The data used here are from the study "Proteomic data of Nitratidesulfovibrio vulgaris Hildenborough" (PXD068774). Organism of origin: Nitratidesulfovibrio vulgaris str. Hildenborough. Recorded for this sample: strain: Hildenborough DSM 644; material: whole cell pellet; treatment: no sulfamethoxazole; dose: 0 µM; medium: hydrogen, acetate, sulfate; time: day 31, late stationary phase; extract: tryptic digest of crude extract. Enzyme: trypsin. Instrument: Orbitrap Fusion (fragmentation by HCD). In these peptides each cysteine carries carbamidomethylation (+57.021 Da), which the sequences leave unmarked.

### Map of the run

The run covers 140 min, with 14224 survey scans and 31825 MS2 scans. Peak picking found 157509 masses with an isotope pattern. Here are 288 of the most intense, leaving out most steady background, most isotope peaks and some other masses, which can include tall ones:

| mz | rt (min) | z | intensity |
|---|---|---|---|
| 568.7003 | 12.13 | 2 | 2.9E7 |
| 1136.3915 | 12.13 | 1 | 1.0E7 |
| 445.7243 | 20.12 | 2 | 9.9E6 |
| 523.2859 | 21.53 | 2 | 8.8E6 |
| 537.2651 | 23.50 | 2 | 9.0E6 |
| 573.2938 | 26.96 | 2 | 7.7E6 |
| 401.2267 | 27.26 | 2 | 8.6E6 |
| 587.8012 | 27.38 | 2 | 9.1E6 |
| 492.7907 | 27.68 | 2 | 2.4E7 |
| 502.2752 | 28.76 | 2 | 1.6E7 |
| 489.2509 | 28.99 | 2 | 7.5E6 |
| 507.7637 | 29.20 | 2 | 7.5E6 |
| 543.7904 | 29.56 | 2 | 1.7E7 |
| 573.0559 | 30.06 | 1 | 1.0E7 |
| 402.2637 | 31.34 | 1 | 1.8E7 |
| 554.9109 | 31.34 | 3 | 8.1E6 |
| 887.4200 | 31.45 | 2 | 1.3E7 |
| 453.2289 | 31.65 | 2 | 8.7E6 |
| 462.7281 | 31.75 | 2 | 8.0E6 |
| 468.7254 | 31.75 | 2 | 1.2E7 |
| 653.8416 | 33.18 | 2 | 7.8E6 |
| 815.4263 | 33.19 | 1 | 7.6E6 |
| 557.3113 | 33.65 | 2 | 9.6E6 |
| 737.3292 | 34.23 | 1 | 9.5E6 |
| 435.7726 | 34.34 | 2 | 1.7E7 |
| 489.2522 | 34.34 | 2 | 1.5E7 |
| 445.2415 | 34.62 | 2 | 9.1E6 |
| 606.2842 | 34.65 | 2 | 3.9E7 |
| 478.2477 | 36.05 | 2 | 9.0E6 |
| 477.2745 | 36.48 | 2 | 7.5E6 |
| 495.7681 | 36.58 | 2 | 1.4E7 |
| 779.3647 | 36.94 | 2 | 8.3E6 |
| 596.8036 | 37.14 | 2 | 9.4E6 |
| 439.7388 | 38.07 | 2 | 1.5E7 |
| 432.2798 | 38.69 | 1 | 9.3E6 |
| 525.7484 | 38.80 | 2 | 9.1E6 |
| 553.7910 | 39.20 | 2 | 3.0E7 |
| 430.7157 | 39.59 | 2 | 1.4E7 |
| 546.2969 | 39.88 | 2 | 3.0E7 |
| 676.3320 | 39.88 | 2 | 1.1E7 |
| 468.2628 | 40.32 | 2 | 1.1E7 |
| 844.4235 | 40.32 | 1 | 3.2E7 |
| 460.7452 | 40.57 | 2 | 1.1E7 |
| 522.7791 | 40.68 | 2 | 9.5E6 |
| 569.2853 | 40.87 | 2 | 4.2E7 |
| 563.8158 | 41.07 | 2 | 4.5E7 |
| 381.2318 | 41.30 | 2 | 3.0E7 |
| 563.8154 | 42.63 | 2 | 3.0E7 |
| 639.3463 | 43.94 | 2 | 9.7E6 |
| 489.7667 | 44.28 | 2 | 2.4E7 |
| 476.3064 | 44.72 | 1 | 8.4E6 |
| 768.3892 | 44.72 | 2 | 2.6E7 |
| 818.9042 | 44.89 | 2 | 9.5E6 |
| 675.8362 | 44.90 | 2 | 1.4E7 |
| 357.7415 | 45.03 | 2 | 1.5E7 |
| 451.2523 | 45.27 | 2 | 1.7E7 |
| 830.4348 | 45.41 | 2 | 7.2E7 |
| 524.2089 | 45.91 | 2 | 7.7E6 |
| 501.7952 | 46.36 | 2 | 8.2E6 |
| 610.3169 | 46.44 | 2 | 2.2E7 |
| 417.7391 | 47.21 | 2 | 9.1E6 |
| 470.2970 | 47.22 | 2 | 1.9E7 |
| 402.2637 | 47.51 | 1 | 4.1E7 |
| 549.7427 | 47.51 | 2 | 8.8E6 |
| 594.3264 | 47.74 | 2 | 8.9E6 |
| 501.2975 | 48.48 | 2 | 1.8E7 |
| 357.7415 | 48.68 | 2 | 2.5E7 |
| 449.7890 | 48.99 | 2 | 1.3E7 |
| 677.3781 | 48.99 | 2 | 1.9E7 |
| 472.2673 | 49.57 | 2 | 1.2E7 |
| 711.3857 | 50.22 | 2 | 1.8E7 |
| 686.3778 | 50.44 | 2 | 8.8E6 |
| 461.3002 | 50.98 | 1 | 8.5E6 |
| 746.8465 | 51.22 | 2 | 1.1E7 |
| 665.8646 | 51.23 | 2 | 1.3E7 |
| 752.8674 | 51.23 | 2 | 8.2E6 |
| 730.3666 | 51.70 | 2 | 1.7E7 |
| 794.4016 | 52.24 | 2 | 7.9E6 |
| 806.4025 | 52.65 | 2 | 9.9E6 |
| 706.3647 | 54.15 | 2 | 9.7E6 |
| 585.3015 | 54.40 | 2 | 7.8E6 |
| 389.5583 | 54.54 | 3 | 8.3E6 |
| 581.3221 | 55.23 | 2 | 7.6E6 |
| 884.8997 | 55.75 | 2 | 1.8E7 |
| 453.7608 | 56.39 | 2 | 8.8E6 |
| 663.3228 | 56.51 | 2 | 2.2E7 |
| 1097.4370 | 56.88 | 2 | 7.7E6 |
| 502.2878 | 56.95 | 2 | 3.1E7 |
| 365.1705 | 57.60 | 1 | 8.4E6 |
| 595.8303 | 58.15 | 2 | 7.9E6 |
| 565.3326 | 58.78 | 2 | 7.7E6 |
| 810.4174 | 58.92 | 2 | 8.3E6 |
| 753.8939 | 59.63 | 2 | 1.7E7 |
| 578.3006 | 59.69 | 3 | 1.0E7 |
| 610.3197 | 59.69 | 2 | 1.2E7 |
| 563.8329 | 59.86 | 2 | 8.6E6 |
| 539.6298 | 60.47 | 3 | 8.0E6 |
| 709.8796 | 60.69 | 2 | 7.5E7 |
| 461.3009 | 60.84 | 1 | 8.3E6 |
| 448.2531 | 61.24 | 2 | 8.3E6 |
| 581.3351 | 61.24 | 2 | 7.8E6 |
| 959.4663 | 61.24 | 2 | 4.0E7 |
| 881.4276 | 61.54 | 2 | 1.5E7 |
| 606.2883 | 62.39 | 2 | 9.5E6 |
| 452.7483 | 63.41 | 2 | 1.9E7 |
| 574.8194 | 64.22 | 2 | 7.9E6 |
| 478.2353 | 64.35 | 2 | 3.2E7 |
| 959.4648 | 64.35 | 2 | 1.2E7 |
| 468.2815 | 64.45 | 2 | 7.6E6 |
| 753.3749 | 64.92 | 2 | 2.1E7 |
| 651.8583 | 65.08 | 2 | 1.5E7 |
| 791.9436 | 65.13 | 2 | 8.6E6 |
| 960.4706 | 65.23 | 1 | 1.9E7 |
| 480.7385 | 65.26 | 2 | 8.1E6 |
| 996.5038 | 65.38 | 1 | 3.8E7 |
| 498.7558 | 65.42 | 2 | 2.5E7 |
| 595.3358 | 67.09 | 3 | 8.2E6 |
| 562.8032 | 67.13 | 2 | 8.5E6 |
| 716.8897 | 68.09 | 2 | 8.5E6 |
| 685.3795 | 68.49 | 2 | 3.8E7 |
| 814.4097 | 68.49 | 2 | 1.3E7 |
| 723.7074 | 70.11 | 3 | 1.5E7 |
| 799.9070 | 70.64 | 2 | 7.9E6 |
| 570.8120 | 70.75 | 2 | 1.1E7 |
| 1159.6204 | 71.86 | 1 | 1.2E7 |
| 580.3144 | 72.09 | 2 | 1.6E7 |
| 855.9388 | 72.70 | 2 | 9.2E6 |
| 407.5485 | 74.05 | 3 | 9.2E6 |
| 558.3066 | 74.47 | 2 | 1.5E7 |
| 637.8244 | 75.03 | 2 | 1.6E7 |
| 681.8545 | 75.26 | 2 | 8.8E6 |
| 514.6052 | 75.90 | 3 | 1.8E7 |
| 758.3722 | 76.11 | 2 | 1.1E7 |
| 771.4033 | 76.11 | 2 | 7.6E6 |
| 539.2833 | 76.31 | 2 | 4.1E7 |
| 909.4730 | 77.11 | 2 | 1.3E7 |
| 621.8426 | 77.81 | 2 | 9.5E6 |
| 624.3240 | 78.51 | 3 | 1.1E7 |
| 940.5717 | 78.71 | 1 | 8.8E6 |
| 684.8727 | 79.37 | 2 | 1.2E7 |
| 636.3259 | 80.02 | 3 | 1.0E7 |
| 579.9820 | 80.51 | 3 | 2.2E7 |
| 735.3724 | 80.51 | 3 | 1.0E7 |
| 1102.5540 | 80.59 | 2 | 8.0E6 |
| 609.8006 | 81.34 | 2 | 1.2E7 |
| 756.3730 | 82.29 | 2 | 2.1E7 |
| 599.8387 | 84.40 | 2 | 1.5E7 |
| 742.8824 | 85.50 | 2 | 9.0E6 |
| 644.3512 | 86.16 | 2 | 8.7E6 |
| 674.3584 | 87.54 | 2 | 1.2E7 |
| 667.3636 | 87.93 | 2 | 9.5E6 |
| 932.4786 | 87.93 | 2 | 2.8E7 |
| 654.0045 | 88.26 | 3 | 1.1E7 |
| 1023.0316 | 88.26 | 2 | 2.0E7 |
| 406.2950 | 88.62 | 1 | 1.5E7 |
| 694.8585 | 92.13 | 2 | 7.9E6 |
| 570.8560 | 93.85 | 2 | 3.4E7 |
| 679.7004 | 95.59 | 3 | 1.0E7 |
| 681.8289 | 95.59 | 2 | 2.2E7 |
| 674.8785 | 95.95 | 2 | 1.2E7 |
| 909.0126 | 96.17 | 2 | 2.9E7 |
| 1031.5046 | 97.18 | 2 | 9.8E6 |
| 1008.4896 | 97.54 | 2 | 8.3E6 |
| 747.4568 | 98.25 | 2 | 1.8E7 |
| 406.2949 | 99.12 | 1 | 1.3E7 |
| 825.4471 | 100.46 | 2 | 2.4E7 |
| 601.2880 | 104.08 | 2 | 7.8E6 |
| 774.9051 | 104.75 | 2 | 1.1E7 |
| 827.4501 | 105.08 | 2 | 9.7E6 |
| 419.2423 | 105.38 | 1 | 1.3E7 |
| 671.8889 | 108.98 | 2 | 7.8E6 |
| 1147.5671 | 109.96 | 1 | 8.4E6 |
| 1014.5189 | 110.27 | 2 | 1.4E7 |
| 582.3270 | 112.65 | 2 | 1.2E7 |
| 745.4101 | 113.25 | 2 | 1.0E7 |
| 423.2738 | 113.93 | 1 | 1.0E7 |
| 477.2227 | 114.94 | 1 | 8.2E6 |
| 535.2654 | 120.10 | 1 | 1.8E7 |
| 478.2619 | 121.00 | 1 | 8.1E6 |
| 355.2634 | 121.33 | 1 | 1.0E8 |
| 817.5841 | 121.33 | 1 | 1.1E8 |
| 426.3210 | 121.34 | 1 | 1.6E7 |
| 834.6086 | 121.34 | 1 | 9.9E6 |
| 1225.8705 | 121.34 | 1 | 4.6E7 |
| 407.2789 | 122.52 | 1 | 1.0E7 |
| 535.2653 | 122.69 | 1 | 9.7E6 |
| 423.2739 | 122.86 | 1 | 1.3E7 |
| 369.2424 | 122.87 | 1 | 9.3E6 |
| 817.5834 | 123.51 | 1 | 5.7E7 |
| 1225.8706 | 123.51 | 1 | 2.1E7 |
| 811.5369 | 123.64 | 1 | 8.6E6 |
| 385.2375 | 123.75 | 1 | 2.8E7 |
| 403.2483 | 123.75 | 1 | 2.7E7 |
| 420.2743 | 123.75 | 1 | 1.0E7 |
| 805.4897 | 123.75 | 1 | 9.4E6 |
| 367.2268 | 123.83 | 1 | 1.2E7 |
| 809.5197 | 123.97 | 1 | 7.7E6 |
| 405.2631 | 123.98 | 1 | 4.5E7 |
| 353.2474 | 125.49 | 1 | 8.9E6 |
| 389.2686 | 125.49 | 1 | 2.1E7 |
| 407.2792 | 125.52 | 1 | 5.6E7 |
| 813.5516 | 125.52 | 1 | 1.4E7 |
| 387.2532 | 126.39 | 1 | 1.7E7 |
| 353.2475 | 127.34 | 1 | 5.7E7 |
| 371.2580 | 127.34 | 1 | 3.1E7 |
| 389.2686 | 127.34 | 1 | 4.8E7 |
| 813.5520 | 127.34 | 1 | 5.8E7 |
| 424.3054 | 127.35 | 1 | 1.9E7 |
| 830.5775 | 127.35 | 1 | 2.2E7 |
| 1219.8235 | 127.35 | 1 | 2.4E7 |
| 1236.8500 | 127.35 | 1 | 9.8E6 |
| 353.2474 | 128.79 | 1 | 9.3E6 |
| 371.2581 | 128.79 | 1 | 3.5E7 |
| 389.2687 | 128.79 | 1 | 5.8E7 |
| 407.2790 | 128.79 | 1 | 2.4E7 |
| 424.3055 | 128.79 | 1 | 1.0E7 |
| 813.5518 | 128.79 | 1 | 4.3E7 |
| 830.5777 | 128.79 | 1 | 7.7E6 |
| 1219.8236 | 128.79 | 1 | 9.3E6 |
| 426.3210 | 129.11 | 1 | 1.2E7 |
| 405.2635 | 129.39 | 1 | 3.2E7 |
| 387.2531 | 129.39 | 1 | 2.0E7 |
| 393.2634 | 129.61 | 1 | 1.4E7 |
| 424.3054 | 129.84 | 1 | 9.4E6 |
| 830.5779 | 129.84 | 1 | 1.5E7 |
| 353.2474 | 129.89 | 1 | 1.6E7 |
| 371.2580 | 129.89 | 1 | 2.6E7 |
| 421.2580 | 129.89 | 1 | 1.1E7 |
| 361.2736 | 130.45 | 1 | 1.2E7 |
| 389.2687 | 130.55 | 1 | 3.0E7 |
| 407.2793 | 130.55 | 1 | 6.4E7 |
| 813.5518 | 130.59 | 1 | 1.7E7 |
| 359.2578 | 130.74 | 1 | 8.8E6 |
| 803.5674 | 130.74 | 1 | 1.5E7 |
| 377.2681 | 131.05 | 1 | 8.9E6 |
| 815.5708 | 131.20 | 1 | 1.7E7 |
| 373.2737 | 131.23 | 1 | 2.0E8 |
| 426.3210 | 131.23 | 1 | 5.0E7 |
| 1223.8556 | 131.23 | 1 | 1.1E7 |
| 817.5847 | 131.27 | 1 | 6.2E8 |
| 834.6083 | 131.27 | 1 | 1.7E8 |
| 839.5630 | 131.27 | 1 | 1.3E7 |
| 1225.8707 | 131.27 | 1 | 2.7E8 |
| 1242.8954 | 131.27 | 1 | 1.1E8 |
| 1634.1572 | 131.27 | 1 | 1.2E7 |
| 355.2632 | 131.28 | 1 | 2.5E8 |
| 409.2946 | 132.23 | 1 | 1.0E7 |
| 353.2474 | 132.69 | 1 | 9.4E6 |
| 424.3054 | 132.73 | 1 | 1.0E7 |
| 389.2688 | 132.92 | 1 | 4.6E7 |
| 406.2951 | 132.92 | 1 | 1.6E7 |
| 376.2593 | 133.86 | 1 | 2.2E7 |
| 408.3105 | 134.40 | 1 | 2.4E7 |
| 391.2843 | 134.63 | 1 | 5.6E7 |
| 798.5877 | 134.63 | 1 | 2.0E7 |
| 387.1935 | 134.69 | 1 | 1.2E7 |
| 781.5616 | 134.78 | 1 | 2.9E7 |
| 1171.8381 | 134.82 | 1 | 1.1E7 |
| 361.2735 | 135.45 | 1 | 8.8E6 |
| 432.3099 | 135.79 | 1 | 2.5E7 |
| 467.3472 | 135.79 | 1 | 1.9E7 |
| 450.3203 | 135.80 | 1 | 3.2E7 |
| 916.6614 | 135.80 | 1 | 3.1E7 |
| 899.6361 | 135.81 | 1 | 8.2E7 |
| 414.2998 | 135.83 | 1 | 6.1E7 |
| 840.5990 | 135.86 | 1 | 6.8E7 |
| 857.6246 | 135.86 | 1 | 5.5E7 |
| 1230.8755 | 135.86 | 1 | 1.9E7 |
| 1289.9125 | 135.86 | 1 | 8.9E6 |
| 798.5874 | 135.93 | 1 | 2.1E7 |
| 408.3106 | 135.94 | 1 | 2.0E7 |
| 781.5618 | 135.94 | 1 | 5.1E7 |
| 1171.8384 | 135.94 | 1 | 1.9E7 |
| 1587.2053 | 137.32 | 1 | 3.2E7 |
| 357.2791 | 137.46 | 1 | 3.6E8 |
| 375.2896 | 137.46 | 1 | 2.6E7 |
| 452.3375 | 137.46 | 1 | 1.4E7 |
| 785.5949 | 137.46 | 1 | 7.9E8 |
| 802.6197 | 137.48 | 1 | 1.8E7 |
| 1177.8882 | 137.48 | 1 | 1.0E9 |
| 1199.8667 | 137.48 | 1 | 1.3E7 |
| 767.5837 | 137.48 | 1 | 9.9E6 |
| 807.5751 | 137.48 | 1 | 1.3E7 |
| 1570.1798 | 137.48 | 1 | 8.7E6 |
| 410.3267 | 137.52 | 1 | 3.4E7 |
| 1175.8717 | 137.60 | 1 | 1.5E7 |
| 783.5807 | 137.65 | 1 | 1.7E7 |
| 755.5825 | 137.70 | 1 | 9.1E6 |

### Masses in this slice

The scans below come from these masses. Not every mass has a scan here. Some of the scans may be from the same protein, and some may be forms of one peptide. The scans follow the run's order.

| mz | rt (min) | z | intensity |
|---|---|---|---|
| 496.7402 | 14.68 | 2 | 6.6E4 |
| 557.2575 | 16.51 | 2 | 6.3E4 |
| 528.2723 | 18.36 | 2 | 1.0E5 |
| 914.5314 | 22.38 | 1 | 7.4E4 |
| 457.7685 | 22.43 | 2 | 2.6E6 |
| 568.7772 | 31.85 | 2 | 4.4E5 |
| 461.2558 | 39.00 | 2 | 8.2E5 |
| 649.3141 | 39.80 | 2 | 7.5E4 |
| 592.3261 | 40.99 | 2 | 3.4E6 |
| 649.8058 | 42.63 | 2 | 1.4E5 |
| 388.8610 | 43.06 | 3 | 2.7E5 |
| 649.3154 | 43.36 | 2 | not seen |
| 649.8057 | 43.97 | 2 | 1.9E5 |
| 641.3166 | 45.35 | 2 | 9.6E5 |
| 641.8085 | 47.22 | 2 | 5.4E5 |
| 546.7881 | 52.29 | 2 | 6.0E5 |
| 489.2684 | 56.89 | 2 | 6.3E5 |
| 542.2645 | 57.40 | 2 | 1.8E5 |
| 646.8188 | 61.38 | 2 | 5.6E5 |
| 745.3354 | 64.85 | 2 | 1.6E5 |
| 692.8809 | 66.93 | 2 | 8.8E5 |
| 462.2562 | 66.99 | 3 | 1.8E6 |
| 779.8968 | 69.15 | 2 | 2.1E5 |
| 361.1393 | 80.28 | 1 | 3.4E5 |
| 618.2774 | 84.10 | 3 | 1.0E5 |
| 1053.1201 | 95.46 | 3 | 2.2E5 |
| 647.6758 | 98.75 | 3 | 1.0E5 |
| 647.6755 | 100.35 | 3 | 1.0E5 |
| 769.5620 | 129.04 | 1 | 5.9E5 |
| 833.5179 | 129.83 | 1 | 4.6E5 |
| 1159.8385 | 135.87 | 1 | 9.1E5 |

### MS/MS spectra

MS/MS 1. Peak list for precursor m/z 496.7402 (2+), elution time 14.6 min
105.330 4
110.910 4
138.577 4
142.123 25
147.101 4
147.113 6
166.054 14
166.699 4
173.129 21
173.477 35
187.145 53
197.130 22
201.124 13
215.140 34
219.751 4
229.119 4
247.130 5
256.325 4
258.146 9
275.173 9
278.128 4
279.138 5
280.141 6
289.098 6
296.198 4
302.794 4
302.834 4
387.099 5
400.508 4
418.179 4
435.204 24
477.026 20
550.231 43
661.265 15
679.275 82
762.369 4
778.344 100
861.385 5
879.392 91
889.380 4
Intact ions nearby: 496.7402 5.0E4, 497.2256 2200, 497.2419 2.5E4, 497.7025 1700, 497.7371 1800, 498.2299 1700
Ion assignments: y1 +K at 147.113, y2 +Q at 275.173, y3 +C at 435.204, y4 +D at 550.231, y5 +E at 679.275, y6 +V at 778.344, y7 +T at 879.392, b2 +IT at 215.140, y2-NH3 at 258.146, y3-NH3 at 418.179, y5-H2O at 661.265, y7-H2O at 861.385, b2-H2O at 197.130, b3-H2O at 296.198, a2 at 187.145, int. TV-CO at 173.129, int. TV at 201.124, int. VE at 229.119, int. CQ at 289.098
Call: ITVEDCQK
How sure: very high, 99%
Protein: DNA-directed RNA polymerase subunit omega (rpoZ, Q725M7)

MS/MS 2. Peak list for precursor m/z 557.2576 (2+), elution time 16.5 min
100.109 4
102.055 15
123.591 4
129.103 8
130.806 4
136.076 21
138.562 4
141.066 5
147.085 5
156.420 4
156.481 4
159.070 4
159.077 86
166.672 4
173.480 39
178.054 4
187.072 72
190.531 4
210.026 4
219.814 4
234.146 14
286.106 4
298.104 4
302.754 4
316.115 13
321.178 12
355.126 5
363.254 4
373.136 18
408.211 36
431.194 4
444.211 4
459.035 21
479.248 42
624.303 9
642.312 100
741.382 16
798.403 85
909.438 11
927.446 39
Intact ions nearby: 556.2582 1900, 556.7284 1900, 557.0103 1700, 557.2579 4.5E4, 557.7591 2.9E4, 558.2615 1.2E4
Ion assignments: y2 +SK at 234.146, y3 +S at 321.178, y4 +S at 408.211, y5 +A at 479.248, y6 +Y at 642.312, y7 +V at 741.382, y8 +G at 798.403, y9 +E at 927.446, b2 +DA at 187.072, b3 +E at 316.115, b4 +G at 373.136, y1-H2O at 129.103, y6-H2O at 624.303, y9-H2O at 909.438, b3-H2O at 298.104, b4-H2O at 355.126, a2 at 159.077, immonium E at 102.055, immonium Y at 136.076
Call: DAEGVYASSSK
How sure: very high, 99%
Protein: High-affinity branched chain amino acid ABC transporter, periplasmic branched chain amino acid-binding protein (DVU_0547, Q72EN0)

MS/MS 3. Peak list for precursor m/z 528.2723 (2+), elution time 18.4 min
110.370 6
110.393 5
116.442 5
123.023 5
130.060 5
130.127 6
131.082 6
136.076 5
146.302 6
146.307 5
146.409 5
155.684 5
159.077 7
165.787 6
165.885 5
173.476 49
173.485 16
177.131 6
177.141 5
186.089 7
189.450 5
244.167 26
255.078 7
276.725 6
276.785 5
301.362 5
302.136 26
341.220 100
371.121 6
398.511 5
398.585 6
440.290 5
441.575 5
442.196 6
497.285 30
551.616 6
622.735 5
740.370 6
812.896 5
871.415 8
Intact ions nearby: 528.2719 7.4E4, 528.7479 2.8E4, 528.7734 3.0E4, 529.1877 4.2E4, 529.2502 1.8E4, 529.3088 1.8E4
Ion assignments: y2 +PK at 244.167, y3 +P at 341.220, y4 +V at 440.290, b2 +TG at 159.077, b4-NH3 at 371.121, a2 at 131.082
Call: TGDNVEVPPK
How sure: high, 90%
Protein: Integration host factor, beta subunit (DVU_2973, Q726Y3)

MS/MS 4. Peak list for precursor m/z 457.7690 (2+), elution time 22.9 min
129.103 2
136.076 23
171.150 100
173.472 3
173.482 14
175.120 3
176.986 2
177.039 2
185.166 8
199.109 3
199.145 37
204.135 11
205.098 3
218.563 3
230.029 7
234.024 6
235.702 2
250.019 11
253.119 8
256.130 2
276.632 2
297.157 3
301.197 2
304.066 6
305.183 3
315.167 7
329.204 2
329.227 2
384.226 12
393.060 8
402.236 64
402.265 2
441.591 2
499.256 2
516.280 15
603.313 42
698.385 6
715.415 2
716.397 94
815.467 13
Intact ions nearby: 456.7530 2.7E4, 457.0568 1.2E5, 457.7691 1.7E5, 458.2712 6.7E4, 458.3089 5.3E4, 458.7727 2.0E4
Ion assignments: y2 +GK at 204.135, y3 +T at 305.183, y4 +P at 402.236, y5 +N at 516.280, y6 +S at 603.313, y7 +L at 716.397, y8 +V at 815.467, b2 +VV at 199.145, y1-H2O at 129.103, y4-H2O at 384.226, y5-NH3 at 499.256, y7-H2O at 698.385, a2 at 171.150, int. PT at 199.109, int. PTG at 256.130, int. LSN-H2O at 297.157, int. LSN at 315.167
Call: VVLSNPTGK
How sure: very high, 99%
Protein: Menaquinone reductase, molybdopterin-binding-like subunit (qrcB, Q72E84)

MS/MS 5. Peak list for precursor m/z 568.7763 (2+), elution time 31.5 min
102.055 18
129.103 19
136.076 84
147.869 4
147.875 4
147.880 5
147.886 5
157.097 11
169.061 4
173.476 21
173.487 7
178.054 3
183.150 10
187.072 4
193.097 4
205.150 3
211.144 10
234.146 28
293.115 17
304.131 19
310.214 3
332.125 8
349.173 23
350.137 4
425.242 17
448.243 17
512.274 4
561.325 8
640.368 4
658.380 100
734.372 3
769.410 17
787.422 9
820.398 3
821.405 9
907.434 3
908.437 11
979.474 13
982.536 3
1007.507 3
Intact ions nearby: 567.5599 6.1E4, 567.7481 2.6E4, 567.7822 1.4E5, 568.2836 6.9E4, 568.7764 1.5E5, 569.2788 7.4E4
Ion assignments: y2 +SK at 234.146, y3 +D at 349.173, y4 +V at 448.243, y5 +L at 561.325, y6 +P at 658.380, y7 +E at 787.422, y9 +GY at 1007.507, b2 +EG at 187.072, b3 +Y at 350.137, y1-H2O at 129.103, y6-H2O at 640.368, y7-H2O at 769.410, b2-H2O at 169.061, b3-H2O at 332.125, a1 at 102.055, int. PL-CO at 183.150, int. PL at 211.144, int. YE at 293.115, int. PLV at 310.214, int. PLVD at 425.242, int. PLVDS at 512.274, immonium Y at 136.076
Call: EGYEPLVDSK
How sure: very high, 99%
Protein: DNA-directed RNA polymerase subunit omega (rpoZ, Q725M7)

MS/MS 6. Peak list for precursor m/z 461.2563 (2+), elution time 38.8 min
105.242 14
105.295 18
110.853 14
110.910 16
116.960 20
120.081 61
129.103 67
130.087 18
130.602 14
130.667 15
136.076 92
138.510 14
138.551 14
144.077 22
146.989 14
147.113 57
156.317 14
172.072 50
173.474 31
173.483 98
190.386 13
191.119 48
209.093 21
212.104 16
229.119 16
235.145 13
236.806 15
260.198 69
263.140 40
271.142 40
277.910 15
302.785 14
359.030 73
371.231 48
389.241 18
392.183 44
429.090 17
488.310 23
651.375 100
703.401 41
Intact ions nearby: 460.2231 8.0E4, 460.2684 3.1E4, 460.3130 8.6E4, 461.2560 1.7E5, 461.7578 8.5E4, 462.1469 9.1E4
Ion assignments: y1 +K at 147.113, y2 +L at 260.198, y3 +E at 389.241, y4 +V at 488.310, y5 +Y at 651.375, b2 +NG at 172.072, b3 +V at 271.142, y1-H2O at 129.103, y1-NH3 at 130.087, y3-H2O at 371.231, a2 at 144.077, int. YVE at 392.183, immonium Y at 136.076
Call: NGVYVELK
How sure: very high, 99%
Protein: High-affinity branched chain amino acid ABC transporter, periplasmic branched chain amino acid-binding protein (DVU_0547, Q72EN0)

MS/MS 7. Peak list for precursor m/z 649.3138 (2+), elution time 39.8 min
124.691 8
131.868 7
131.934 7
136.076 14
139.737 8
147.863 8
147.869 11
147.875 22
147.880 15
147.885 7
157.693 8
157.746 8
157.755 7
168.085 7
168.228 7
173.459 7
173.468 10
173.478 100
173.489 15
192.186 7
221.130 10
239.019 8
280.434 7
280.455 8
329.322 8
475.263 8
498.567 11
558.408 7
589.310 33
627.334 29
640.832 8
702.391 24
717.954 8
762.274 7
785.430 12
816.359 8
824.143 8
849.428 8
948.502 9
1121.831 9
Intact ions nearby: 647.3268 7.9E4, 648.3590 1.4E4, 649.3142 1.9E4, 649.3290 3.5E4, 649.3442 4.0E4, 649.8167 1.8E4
Ion assignments: y5 at 475.263, y6 +N at 589.310, y7 +L at 702.391, y8 +M(+15.99) at 849.428, y9 +V at 948.502, y8-CH4SO at 785.430, immonium Y at 136.076
Call: EGYVM(+15.99)LNGATAR
How sure: high, 90%
Protein: Menaquinone reductase, molybdopterin-binding-like subunit (qrcB, Q72E84)

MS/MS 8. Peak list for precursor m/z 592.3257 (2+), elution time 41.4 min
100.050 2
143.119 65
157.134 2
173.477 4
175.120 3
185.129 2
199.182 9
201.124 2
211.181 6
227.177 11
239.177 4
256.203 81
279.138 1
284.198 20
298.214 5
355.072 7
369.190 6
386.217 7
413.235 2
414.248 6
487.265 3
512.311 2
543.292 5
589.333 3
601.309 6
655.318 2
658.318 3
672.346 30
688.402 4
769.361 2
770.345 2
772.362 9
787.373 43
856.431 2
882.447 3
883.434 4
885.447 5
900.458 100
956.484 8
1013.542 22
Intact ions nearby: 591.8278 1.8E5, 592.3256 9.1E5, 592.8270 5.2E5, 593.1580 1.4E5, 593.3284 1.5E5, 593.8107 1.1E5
Ion assignments: y1 +R at 175.120, y4 +PAA at 414.248, y5 +E at 543.292, y6 +D at 658.318, y7 +N at 772.362, y8 +I at 885.447, y9 +A at 956.484, b2 +LL at 227.177, b3 +A at 298.214, a2 at 199.182
Call: LLAINDEPAAR as its M+1 isotope
How sure: high, 90%
Protein: Uncharacterized protein (DVU_1045, Q72D84)

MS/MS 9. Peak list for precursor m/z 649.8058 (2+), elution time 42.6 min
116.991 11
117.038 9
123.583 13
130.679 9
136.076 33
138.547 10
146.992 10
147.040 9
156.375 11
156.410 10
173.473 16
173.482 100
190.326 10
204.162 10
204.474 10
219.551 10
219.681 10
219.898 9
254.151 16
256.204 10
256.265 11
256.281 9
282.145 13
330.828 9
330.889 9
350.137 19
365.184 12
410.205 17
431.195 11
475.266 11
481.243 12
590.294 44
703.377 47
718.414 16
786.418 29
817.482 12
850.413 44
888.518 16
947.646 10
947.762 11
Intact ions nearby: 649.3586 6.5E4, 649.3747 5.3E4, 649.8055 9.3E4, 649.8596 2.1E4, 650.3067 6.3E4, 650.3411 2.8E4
Against scan 7, the neutral mass is about 0.98 Da heavier. The peaks in common include scan 7's y5. Moved by the same mass: scan 7's y6 to 590.294, y7 to 703.377, y8 to 850.413.
Ion assignments: y5 at 475.266, y6 +N(+0.98) at 590.294, y7 +L at 703.377, y8 +M(+15.99) at 850.413, b3 +EGY at 350.137, y8-CH4SO at 786.418, b4-H2O at 431.195, immonium Y at 136.076
Call: EGYVM(+15.99)LN(+0.98)GATAR
How sure: high, 90%
Protein: Menaquinone reductase, molybdopterin-binding-like subunit (qrcB, Q72E84)

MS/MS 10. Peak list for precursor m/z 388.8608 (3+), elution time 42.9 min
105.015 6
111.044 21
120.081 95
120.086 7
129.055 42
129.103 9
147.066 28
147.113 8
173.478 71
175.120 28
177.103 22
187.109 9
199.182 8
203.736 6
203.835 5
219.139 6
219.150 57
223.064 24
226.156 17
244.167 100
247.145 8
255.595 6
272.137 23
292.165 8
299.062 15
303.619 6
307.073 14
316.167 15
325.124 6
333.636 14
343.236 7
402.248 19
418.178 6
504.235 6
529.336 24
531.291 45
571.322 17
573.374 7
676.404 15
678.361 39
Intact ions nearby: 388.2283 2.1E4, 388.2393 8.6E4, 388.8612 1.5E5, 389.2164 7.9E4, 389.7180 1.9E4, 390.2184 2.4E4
Ion assignments: none made
Call: no confident match

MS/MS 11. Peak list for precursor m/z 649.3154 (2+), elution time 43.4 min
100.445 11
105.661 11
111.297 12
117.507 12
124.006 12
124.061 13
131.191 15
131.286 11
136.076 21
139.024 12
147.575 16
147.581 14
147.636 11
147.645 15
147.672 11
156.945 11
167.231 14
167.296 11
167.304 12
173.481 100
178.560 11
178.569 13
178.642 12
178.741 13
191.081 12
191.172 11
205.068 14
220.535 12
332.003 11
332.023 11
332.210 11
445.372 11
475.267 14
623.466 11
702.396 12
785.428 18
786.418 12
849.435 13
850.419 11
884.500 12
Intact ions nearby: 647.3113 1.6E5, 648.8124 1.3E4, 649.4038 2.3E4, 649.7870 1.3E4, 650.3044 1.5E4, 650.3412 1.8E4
The same precursor as scan 7, but 4 min later. Recurring here: scan 7's y5, y7 and y8.
Ion assignments: y5 at 475.267, y7 +LN at 702.396, y8 +M(+15.99) at 849.435, y8-CH4SO at 785.428, y9-CH4SO at 884.500, immonium Y at 136.076
Call: EGYVM(+15.99)LNGATAR
How sure: high, 90%
Protein: Menaquinone reductase, molybdopterin-binding-like subunit (qrcB, Q72E84)

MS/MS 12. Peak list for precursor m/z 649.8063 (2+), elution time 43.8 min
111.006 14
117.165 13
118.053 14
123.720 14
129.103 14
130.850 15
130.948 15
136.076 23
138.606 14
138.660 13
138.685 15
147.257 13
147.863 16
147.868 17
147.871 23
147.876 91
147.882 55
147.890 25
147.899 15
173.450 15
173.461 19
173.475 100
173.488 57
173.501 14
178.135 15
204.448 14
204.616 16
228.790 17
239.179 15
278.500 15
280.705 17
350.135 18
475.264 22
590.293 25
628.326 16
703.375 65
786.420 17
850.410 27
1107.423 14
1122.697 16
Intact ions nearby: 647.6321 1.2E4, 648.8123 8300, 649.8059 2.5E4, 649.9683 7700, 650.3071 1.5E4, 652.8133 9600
Same precursor as scan 9. The peaks in common include scan 9's b3, y5, y6, y7 and y8.
Ion assignments: y5 at 475.264, y6 +N(+0.98) at 590.293, y7 +L at 703.375, y8 +M(+15.99) at 850.410, b3 +EGY at 350.135, immonium Y at 136.076
Call: EGYVM(+15.99)LN(+0.98)GATAR
How sure: high, 85%
Protein: Menaquinone reductase, molybdopterin-binding-like subunit (qrcB, Q72E84)

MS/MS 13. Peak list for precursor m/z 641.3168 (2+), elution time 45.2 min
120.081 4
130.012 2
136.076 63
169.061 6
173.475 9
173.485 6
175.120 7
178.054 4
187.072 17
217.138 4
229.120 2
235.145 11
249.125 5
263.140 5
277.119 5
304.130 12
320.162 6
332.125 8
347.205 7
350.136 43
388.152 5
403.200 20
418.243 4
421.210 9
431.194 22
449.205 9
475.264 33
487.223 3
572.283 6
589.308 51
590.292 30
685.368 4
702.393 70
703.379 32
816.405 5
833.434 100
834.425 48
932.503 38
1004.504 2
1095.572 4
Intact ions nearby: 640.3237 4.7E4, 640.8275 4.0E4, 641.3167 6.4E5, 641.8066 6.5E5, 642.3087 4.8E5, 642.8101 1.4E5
Relative to scan 7, the neutral mass is about 15.99 Da lighter. Shared peaks include scan 7's y5, y6 and y7. Shifted by that mass: scan 7's y8 to 833.434, y9 to 932.503.
Ion assignments: y1 +R at 175.120, y3 +TA at 347.205, y4 +A at 418.243, y5 +G at 475.264, y6 +N at 589.308, y7 +L at 702.393, y8 +M at 833.434, y9 +V at 932.503, y10 +Y at 1095.572, b2 +EG at 187.072, b3 +Y at 350.136, b4 +V at 449.205, y6-NH3 at 572.283, y7-NH3 at 685.368, y8-NH3 at 816.405, b2-H2O at 169.061, b3-H2O at 332.125, b4-H2O at 431.194, a4 at 421.210, int. YV-CO at 235.145, int. YV at 263.140, int. GYV at 320.162, immonium Y at 136.076
Call: EGYVMLNGATAR
How sure: very high, 99%
Protein: Menaquinone reductase, molybdopterin-binding-like subunit (qrcB, Q72E84)

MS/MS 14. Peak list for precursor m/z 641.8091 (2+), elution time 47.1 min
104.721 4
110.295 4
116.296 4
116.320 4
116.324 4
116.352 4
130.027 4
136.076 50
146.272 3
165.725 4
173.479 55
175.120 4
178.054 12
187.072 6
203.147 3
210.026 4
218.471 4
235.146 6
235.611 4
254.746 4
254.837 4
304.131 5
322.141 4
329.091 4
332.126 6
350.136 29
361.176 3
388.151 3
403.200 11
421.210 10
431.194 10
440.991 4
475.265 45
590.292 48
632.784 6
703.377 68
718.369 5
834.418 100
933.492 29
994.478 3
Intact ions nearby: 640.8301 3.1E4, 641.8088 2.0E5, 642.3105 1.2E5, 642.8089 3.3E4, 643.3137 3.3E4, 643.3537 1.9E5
Relative to scan 13, the neutral mass is about 0.98 Da heavier. The peaks in common include scan 13's b2, b3, y1 and y5. Moved by the same mass: that scan's y6 to 590.292, y7 to 703.377, y8 to 834.418, y9 to 933.492.
Ion assignments: y1 +R at 175.120, y5 at 475.265, y6 +N(+0.98) at 590.292, y7 +L at 703.377, y8 +M at 834.418, y9 +V at 933.492, b2 +EG at 187.072, b3 +Y at 350.136, b3-H2O at 332.126, b4-H2O at 431.194, a3 at 322.141, immonium Y at 136.076
Call: EGYVMLN(+0.98)GATAR
How sure: very high, 99%
Protein: Menaquinone reductase, molybdopterin-binding-like subunit (qrcB, Q72E84)

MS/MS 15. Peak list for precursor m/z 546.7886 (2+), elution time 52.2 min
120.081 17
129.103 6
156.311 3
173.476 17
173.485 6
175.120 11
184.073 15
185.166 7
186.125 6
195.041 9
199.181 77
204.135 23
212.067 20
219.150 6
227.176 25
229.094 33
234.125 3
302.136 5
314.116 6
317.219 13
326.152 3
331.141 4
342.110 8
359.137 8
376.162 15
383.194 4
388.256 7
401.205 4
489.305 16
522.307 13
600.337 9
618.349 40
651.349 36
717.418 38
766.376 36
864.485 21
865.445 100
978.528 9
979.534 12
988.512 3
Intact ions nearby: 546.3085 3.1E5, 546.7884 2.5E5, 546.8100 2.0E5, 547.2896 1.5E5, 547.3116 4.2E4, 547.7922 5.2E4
Ion assignments: y2 +GK at 204.135, y3 +I at 317.219, y4 +A at 388.256, y5 +T at 489.305, y6 +E at 618.349, y7 +V at 717.418, y8 +F at 864.485, y9 +N at 978.528, b2 +NN at 229.094, b3 +F at 376.162, y1-H2O at 129.103, y2-H2O at 186.125, y6-H2O at 600.337, b2-NH3 at 212.067, b3-NH3 at 359.137, int. ETA at 302.136, int. VETA at 401.205, immonium F at 120.081
Call: NNFVETAIGK
How sure: very high, 99%
Protein: High-affinity branched chain amino acid ABC transporter, periplasmic branched chain amino acid-binding protein (DVU_0547, Q72EN0)
Probable co-eluting peptide: IIVDEAYLR (2+), giving y1 at 175.120, b2 at 227.176, y4 at 522.307, y5 at 651.349, y6 at 766.376, y7 at 865.445

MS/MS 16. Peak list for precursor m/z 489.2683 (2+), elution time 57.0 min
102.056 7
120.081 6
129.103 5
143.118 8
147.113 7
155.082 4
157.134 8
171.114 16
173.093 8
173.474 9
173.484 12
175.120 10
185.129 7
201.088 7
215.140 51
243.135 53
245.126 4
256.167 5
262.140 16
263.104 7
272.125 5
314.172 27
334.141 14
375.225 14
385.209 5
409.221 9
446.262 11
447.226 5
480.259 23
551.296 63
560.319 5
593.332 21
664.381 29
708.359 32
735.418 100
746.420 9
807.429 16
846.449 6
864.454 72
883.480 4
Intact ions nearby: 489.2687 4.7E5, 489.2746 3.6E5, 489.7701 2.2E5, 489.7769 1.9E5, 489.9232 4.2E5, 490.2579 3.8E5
Ion assignments: y1 +K at 147.113, y2 +D at 262.140, y3 +I at 375.225, y4 +A at 446.262, y5 +F at 593.332, y6 +D at 708.359, y7 +V at 807.429, y8 +G at 864.454, b2 +LG at 171.114, b4 +VD at 385.209, y1-H2O at 129.103, a2 at 143.118, int. GVD at 272.125, int. DFA at 334.141, int. DFAI at 447.226, immonium F at 120.081
Call: LGVDFAIDK
How sure: very high, 99%
Protein: High-affinity branched chain amino acid ABC transporter, periplasmic branched chain amino acid-binding protein (DVU_0547, Q72EN0)
Probable co-eluting peptide: LEALAAFSR (2+), giving y1 at 175.120, b2 at 243.135, b3 at 314.172, y3 at 409.221, y4 at 480.259, y5 at 551.296, y6 at 664.381, y7 at 735.418

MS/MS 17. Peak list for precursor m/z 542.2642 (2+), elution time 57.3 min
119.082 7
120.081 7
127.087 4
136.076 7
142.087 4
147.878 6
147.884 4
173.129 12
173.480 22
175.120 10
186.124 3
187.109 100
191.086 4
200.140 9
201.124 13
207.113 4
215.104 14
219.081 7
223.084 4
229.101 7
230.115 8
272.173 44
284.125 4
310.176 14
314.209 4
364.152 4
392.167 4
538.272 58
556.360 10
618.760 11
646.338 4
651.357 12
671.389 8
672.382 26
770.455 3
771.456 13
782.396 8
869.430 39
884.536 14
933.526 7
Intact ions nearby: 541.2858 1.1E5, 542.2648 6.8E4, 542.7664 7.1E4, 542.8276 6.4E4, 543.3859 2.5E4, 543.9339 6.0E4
Ion assignments: y2 +YK at 310.176, y4 +PM at 538.272, y5 +L at 651.357, y6 +M at 782.396, y7 +S at 869.430, b2 +DV at 215.104, b3-H2O at 284.125, a2 at 187.109, int. SM-CO at 191.086, int. SM at 219.081, int. PM at 229.101, int. PMY at 392.167, immonium Y at 136.076
Call: DVSMLPMYK
How sure: very high, 99%
Protein: High-affinity branched chain amino acid ABC transporter, periplasmic branched chain amino acid-binding protein (DVU_0547, Q72EN0)
Probable co-eluting peptide: TVLVGVGNLGR (2+), giving y1 at 175.120, b2 at 201.124, b3 at 314.209, y7 at 672.382, y8 at 771.456, y9 at 884.536

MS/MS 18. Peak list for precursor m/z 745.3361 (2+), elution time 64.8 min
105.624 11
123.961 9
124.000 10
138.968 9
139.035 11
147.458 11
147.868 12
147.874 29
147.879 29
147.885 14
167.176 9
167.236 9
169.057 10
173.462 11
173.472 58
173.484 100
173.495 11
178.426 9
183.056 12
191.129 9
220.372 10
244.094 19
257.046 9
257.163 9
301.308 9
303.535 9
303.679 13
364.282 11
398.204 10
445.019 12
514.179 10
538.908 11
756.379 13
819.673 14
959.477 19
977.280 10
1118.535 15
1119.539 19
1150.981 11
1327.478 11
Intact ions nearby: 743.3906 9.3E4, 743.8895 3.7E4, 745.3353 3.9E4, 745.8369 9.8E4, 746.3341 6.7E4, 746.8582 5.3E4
Ion assignments: y8 at 959.477, b3 +GDA at 244.094
Call: GDAEGTGFSMYQVK
How sure: low, 60%
Protein: High-affinity branched chain amino acid ABC transporter, periplasmic branched chain amino acid-binding protein (DVU_0547, Q72EN0), if the peptide is right

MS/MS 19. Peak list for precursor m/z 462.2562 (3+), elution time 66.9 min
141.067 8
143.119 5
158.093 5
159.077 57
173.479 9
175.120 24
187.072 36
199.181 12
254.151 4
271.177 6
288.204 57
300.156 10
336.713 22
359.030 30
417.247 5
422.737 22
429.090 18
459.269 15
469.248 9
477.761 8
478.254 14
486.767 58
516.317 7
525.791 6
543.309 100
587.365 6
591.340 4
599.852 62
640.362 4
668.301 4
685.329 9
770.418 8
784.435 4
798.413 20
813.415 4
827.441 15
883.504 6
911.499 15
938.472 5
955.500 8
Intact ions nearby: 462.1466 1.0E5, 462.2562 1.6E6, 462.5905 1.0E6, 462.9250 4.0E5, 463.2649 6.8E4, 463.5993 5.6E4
Ion assignments: y1 +R at 175.120, y2 +I at 288.204, y3 +E at 417.247, y4 +V at 516.317, y5^2 +R at 336.713, y7^2 +GD at 422.737, y8^2 +Q at 486.767, y9^2 +L at 543.309, y10^2 +L at 599.852, b2 +DA at 187.072, b3 +L at 300.156, y1-NH3 at 158.093, y2-NH3 at 271.177, y6-NH3 at 770.418, y7-NH3 at 827.441, y8-NH3 at 955.500, y8-H2O^2 at 477.761, y8-NH3^2 at 478.254, y10-NH3^2 at 591.340, a2 at 159.077
Call: DALLQGDRVEIR
How sure: very high, 99%
Protein: Integration host factor, beta subunit (DVU_2973, Q726Y3)

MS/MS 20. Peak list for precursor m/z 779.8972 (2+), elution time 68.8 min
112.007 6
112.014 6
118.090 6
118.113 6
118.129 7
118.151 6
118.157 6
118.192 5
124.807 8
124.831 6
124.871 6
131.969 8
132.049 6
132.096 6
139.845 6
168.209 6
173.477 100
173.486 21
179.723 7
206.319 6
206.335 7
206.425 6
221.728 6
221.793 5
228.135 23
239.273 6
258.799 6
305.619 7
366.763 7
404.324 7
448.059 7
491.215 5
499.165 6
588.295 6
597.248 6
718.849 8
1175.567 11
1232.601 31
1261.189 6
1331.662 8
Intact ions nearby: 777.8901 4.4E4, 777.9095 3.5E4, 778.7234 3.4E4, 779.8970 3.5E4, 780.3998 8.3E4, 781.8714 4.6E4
Ion assignments: y10 at 1175.567, y10^2 at 588.295, y11 +G at 1232.601, y12 +V at 1331.662, b2 +VQ at 228.135
Call: VQVGPWSTLSEAER
How sure: low, 60%
Protein: Probable endolytic peptidoglycan transglycosylase RlpA (rlpA, Q72F18), if the peptide is right

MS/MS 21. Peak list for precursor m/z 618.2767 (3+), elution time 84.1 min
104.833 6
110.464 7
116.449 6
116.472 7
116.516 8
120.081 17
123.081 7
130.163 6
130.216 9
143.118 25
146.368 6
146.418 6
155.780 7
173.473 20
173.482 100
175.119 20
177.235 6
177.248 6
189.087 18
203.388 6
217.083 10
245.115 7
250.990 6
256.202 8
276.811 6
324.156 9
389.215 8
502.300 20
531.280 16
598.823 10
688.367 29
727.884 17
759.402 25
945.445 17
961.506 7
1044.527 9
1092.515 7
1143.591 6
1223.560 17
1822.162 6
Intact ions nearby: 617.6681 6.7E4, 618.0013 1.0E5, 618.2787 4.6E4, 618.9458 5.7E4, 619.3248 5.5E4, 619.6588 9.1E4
Ion assignments: y5 at 531.280, y9 at 945.445, y10 +F at 1092.515, y11 +M at 1223.560, b2 +SE at 217.083, a2 at 189.087, immonium F at 120.081
Call: SEGADAVMFGGYHPEASK
How sure: high, 90%
Protein: High-affinity branched chain amino acid ABC transporter, periplasmic branched chain amino acid-binding protein (DVU_0547, Q72EN0)
Probable co-eluting peptide: IALEQTPPELAADIVDR (3+), giving y1 at 175.119, y3 at 389.215, y4 at 502.300, y6 at 688.367, y7 at 759.402

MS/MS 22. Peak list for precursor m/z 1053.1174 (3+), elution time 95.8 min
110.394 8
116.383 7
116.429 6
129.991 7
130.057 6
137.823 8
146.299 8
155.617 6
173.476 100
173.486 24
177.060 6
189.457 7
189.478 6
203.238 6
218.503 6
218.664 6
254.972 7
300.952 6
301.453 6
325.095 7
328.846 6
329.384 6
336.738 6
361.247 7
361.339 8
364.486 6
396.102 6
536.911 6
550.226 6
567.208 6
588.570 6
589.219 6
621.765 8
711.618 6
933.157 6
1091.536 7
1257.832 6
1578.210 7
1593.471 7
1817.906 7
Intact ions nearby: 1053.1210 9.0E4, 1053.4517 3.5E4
Ion assignments: none made
Call: no peptide assigned

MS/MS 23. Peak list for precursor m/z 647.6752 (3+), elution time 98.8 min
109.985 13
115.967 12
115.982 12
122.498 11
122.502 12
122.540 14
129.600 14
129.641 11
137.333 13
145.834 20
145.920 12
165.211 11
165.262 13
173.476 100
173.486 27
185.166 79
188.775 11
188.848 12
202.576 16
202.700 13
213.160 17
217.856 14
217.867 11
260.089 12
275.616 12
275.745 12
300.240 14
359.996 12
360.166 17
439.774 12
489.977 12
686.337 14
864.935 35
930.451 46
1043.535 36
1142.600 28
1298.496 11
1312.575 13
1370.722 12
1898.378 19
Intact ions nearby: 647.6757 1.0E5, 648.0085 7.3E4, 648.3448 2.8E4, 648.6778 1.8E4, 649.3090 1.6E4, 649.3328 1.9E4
Ion assignments: y9 at 930.451, y10 +L at 1043.535, y11 +V at 1142.600, y13 +DI at 1370.722, y17^2 at 864.935, b2 +LV at 213.160, b7 at 686.337, a2 at 185.166, int. SDG at 260.089
Call: LVSDGVDIVLGHICSGATK
How sure: high, 90%
Protein: High-affinity branched chain amino acid ABC transporter, periplasmic branched chain amino acid-binding protein (DVU_0547, Q72EN0)

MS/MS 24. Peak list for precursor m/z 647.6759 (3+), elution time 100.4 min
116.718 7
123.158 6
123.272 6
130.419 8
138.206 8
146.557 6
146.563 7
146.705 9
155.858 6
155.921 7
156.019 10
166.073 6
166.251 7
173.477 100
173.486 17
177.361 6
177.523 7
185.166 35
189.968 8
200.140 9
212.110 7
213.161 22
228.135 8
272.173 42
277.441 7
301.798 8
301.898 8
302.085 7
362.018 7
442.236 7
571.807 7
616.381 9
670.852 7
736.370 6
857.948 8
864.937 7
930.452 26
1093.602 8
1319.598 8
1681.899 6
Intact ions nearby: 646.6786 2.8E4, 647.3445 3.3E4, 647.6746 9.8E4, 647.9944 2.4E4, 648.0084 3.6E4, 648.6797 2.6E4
The same precursor as scan 23, but 2 min later. Recurring here: scan 23's b2, y9 and y17^2.
Ion assignments: y7 at 736.370, y9 +GH at 930.452, y11^2 +VL at 571.807, y17^2 at 864.937, b2 +LV at 213.161, a2 at 185.166
Call: LVSDGVDIVLGHICSGATK
How sure: low, 60%
Protein: High-affinity branched chain amino acid ABC transporter, periplasmic branched chain amino acid-binding protein (DVU_0547, Q72EN0), if the peptide is right

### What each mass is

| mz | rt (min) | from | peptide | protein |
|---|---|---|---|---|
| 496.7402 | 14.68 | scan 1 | ITVEDCQK | rpoZ |
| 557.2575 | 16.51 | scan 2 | DAEGVYASSSK | High-affinity branched chain amino acid ABC transporter, periplasmic branched chain amino acid-binding protein (Q72EN0) |
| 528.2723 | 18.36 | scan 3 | TGDNVEVPPK | Integration host factor, beta subunit (Q726Y3) |
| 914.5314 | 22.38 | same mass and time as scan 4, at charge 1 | VVLSNPTGK | qrcB |
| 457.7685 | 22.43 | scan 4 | VVLSNPTGK | qrcB |
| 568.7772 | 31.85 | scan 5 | EGYEPLVDSK | rpoZ |
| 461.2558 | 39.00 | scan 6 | NGVYVELK | High-affinity branched chain amino acid ABC transporter, periplasmic branched chain amino acid-binding protein (Q72EN0) |
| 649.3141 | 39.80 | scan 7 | EGYVM(+15.99)LNGATAR | qrcB |
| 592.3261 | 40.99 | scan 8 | LLAINDEPAAR as its M+1 isotope | Uncharacterized protein (Q72D84) |
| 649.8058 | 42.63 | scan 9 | EGYVM(+15.99)LN(+0.98)GATAR | qrcB |
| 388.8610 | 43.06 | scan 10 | unknown | - |
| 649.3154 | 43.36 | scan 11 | EGYVM(+15.99)LNGATAR | qrcB |
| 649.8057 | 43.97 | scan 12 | EGYVM(+15.99)LN(+0.98)GATAR | qrcB |
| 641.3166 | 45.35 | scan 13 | EGYVMLNGATAR | qrcB |
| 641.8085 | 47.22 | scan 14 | EGYVMLN(+0.98)GATAR | qrcB |
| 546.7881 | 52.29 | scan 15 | NNFVETAIGK | High-affinity branched chain amino acid ABC transporter, periplasmic branched chain amino acid-binding protein (Q72EN0) |
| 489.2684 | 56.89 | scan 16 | LGVDFAIDK | High-affinity branched chain amino acid ABC transporter, periplasmic branched chain amino acid-binding protein (Q72EN0) |
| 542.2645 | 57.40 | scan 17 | DVSMLPMYK | High-affinity branched chain amino acid ABC transporter, periplasmic branched chain amino acid-binding protein (Q72EN0) |
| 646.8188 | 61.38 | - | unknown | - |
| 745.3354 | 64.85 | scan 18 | GDAEGTGFSMYQVK (uncertain) | High-affinity branched chain amino acid ABC transporter, periplasmic branched chain amino acid-binding protein (Q72EN0), if the peptide is right |
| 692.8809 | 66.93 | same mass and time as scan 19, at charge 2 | DALLQGDRVEIR | Integration host factor, beta subunit (Q726Y3) |
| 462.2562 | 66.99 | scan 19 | DALLQGDRVEIR | Integration host factor, beta subunit (Q726Y3) |
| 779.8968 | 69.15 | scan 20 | VQVGPWSTLSEAER (uncertain) | rlpA, if the peptide is right |
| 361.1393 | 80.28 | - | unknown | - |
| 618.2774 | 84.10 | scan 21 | SEGADAVMFGGYHPEASK | High-affinity branched chain amino acid ABC transporter, periplasmic branched chain amino acid-binding protein (Q72EN0) |
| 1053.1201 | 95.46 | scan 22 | unknown | - |
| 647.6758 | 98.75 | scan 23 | LVSDGVDIVLGHICSGATK | High-affinity branched chain amino acid ABC transporter, periplasmic branched chain amino acid-binding protein (Q72EN0) |
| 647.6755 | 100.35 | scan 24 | LVSDGVDIVLGHICSGATK (uncertain) | High-affinity branched chain amino acid ABC transporter, periplasmic branched chain amino acid-binding protein (Q72EN0), if the peptide is right |
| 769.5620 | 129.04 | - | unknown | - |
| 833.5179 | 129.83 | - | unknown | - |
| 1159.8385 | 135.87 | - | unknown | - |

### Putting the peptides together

- Scans 1 and 5: 2 peptides of DNA-directed RNA polymerase subunit omega (rpoZ, Q725M7). These scans cover residues 4-11 and 32-41 of its 77 residues.
- Scans 2, 6, 15, 16, 17, 21 and 23: 7 peptides of High-affinity branched chain amino acid ABC transporter, periplasmic branched chain amino acid-binding protein (DVU_0547, Q72EN0). These scans cover residues 90-108, 153-161, 218-235, 267-286, 335-344 and 365-372 of its 372 residues. Scans 18 and 24 may belong here too.
- Scans 3 and 19: 2 peptides of Integration host factor, beta subunit (DVU_2973, Q726Y3). These scans cover residues 34-45 and 65-74 of its 91 residues.
- Scans 4, 7, 9, 11, 12, 13 and 14: 2 peptides of Menaquinone reductase, molybdopterin-binding-like subunit (qrcB, Q72E84). These scans cover residues 597-608 and 618-626 of its 691 residues.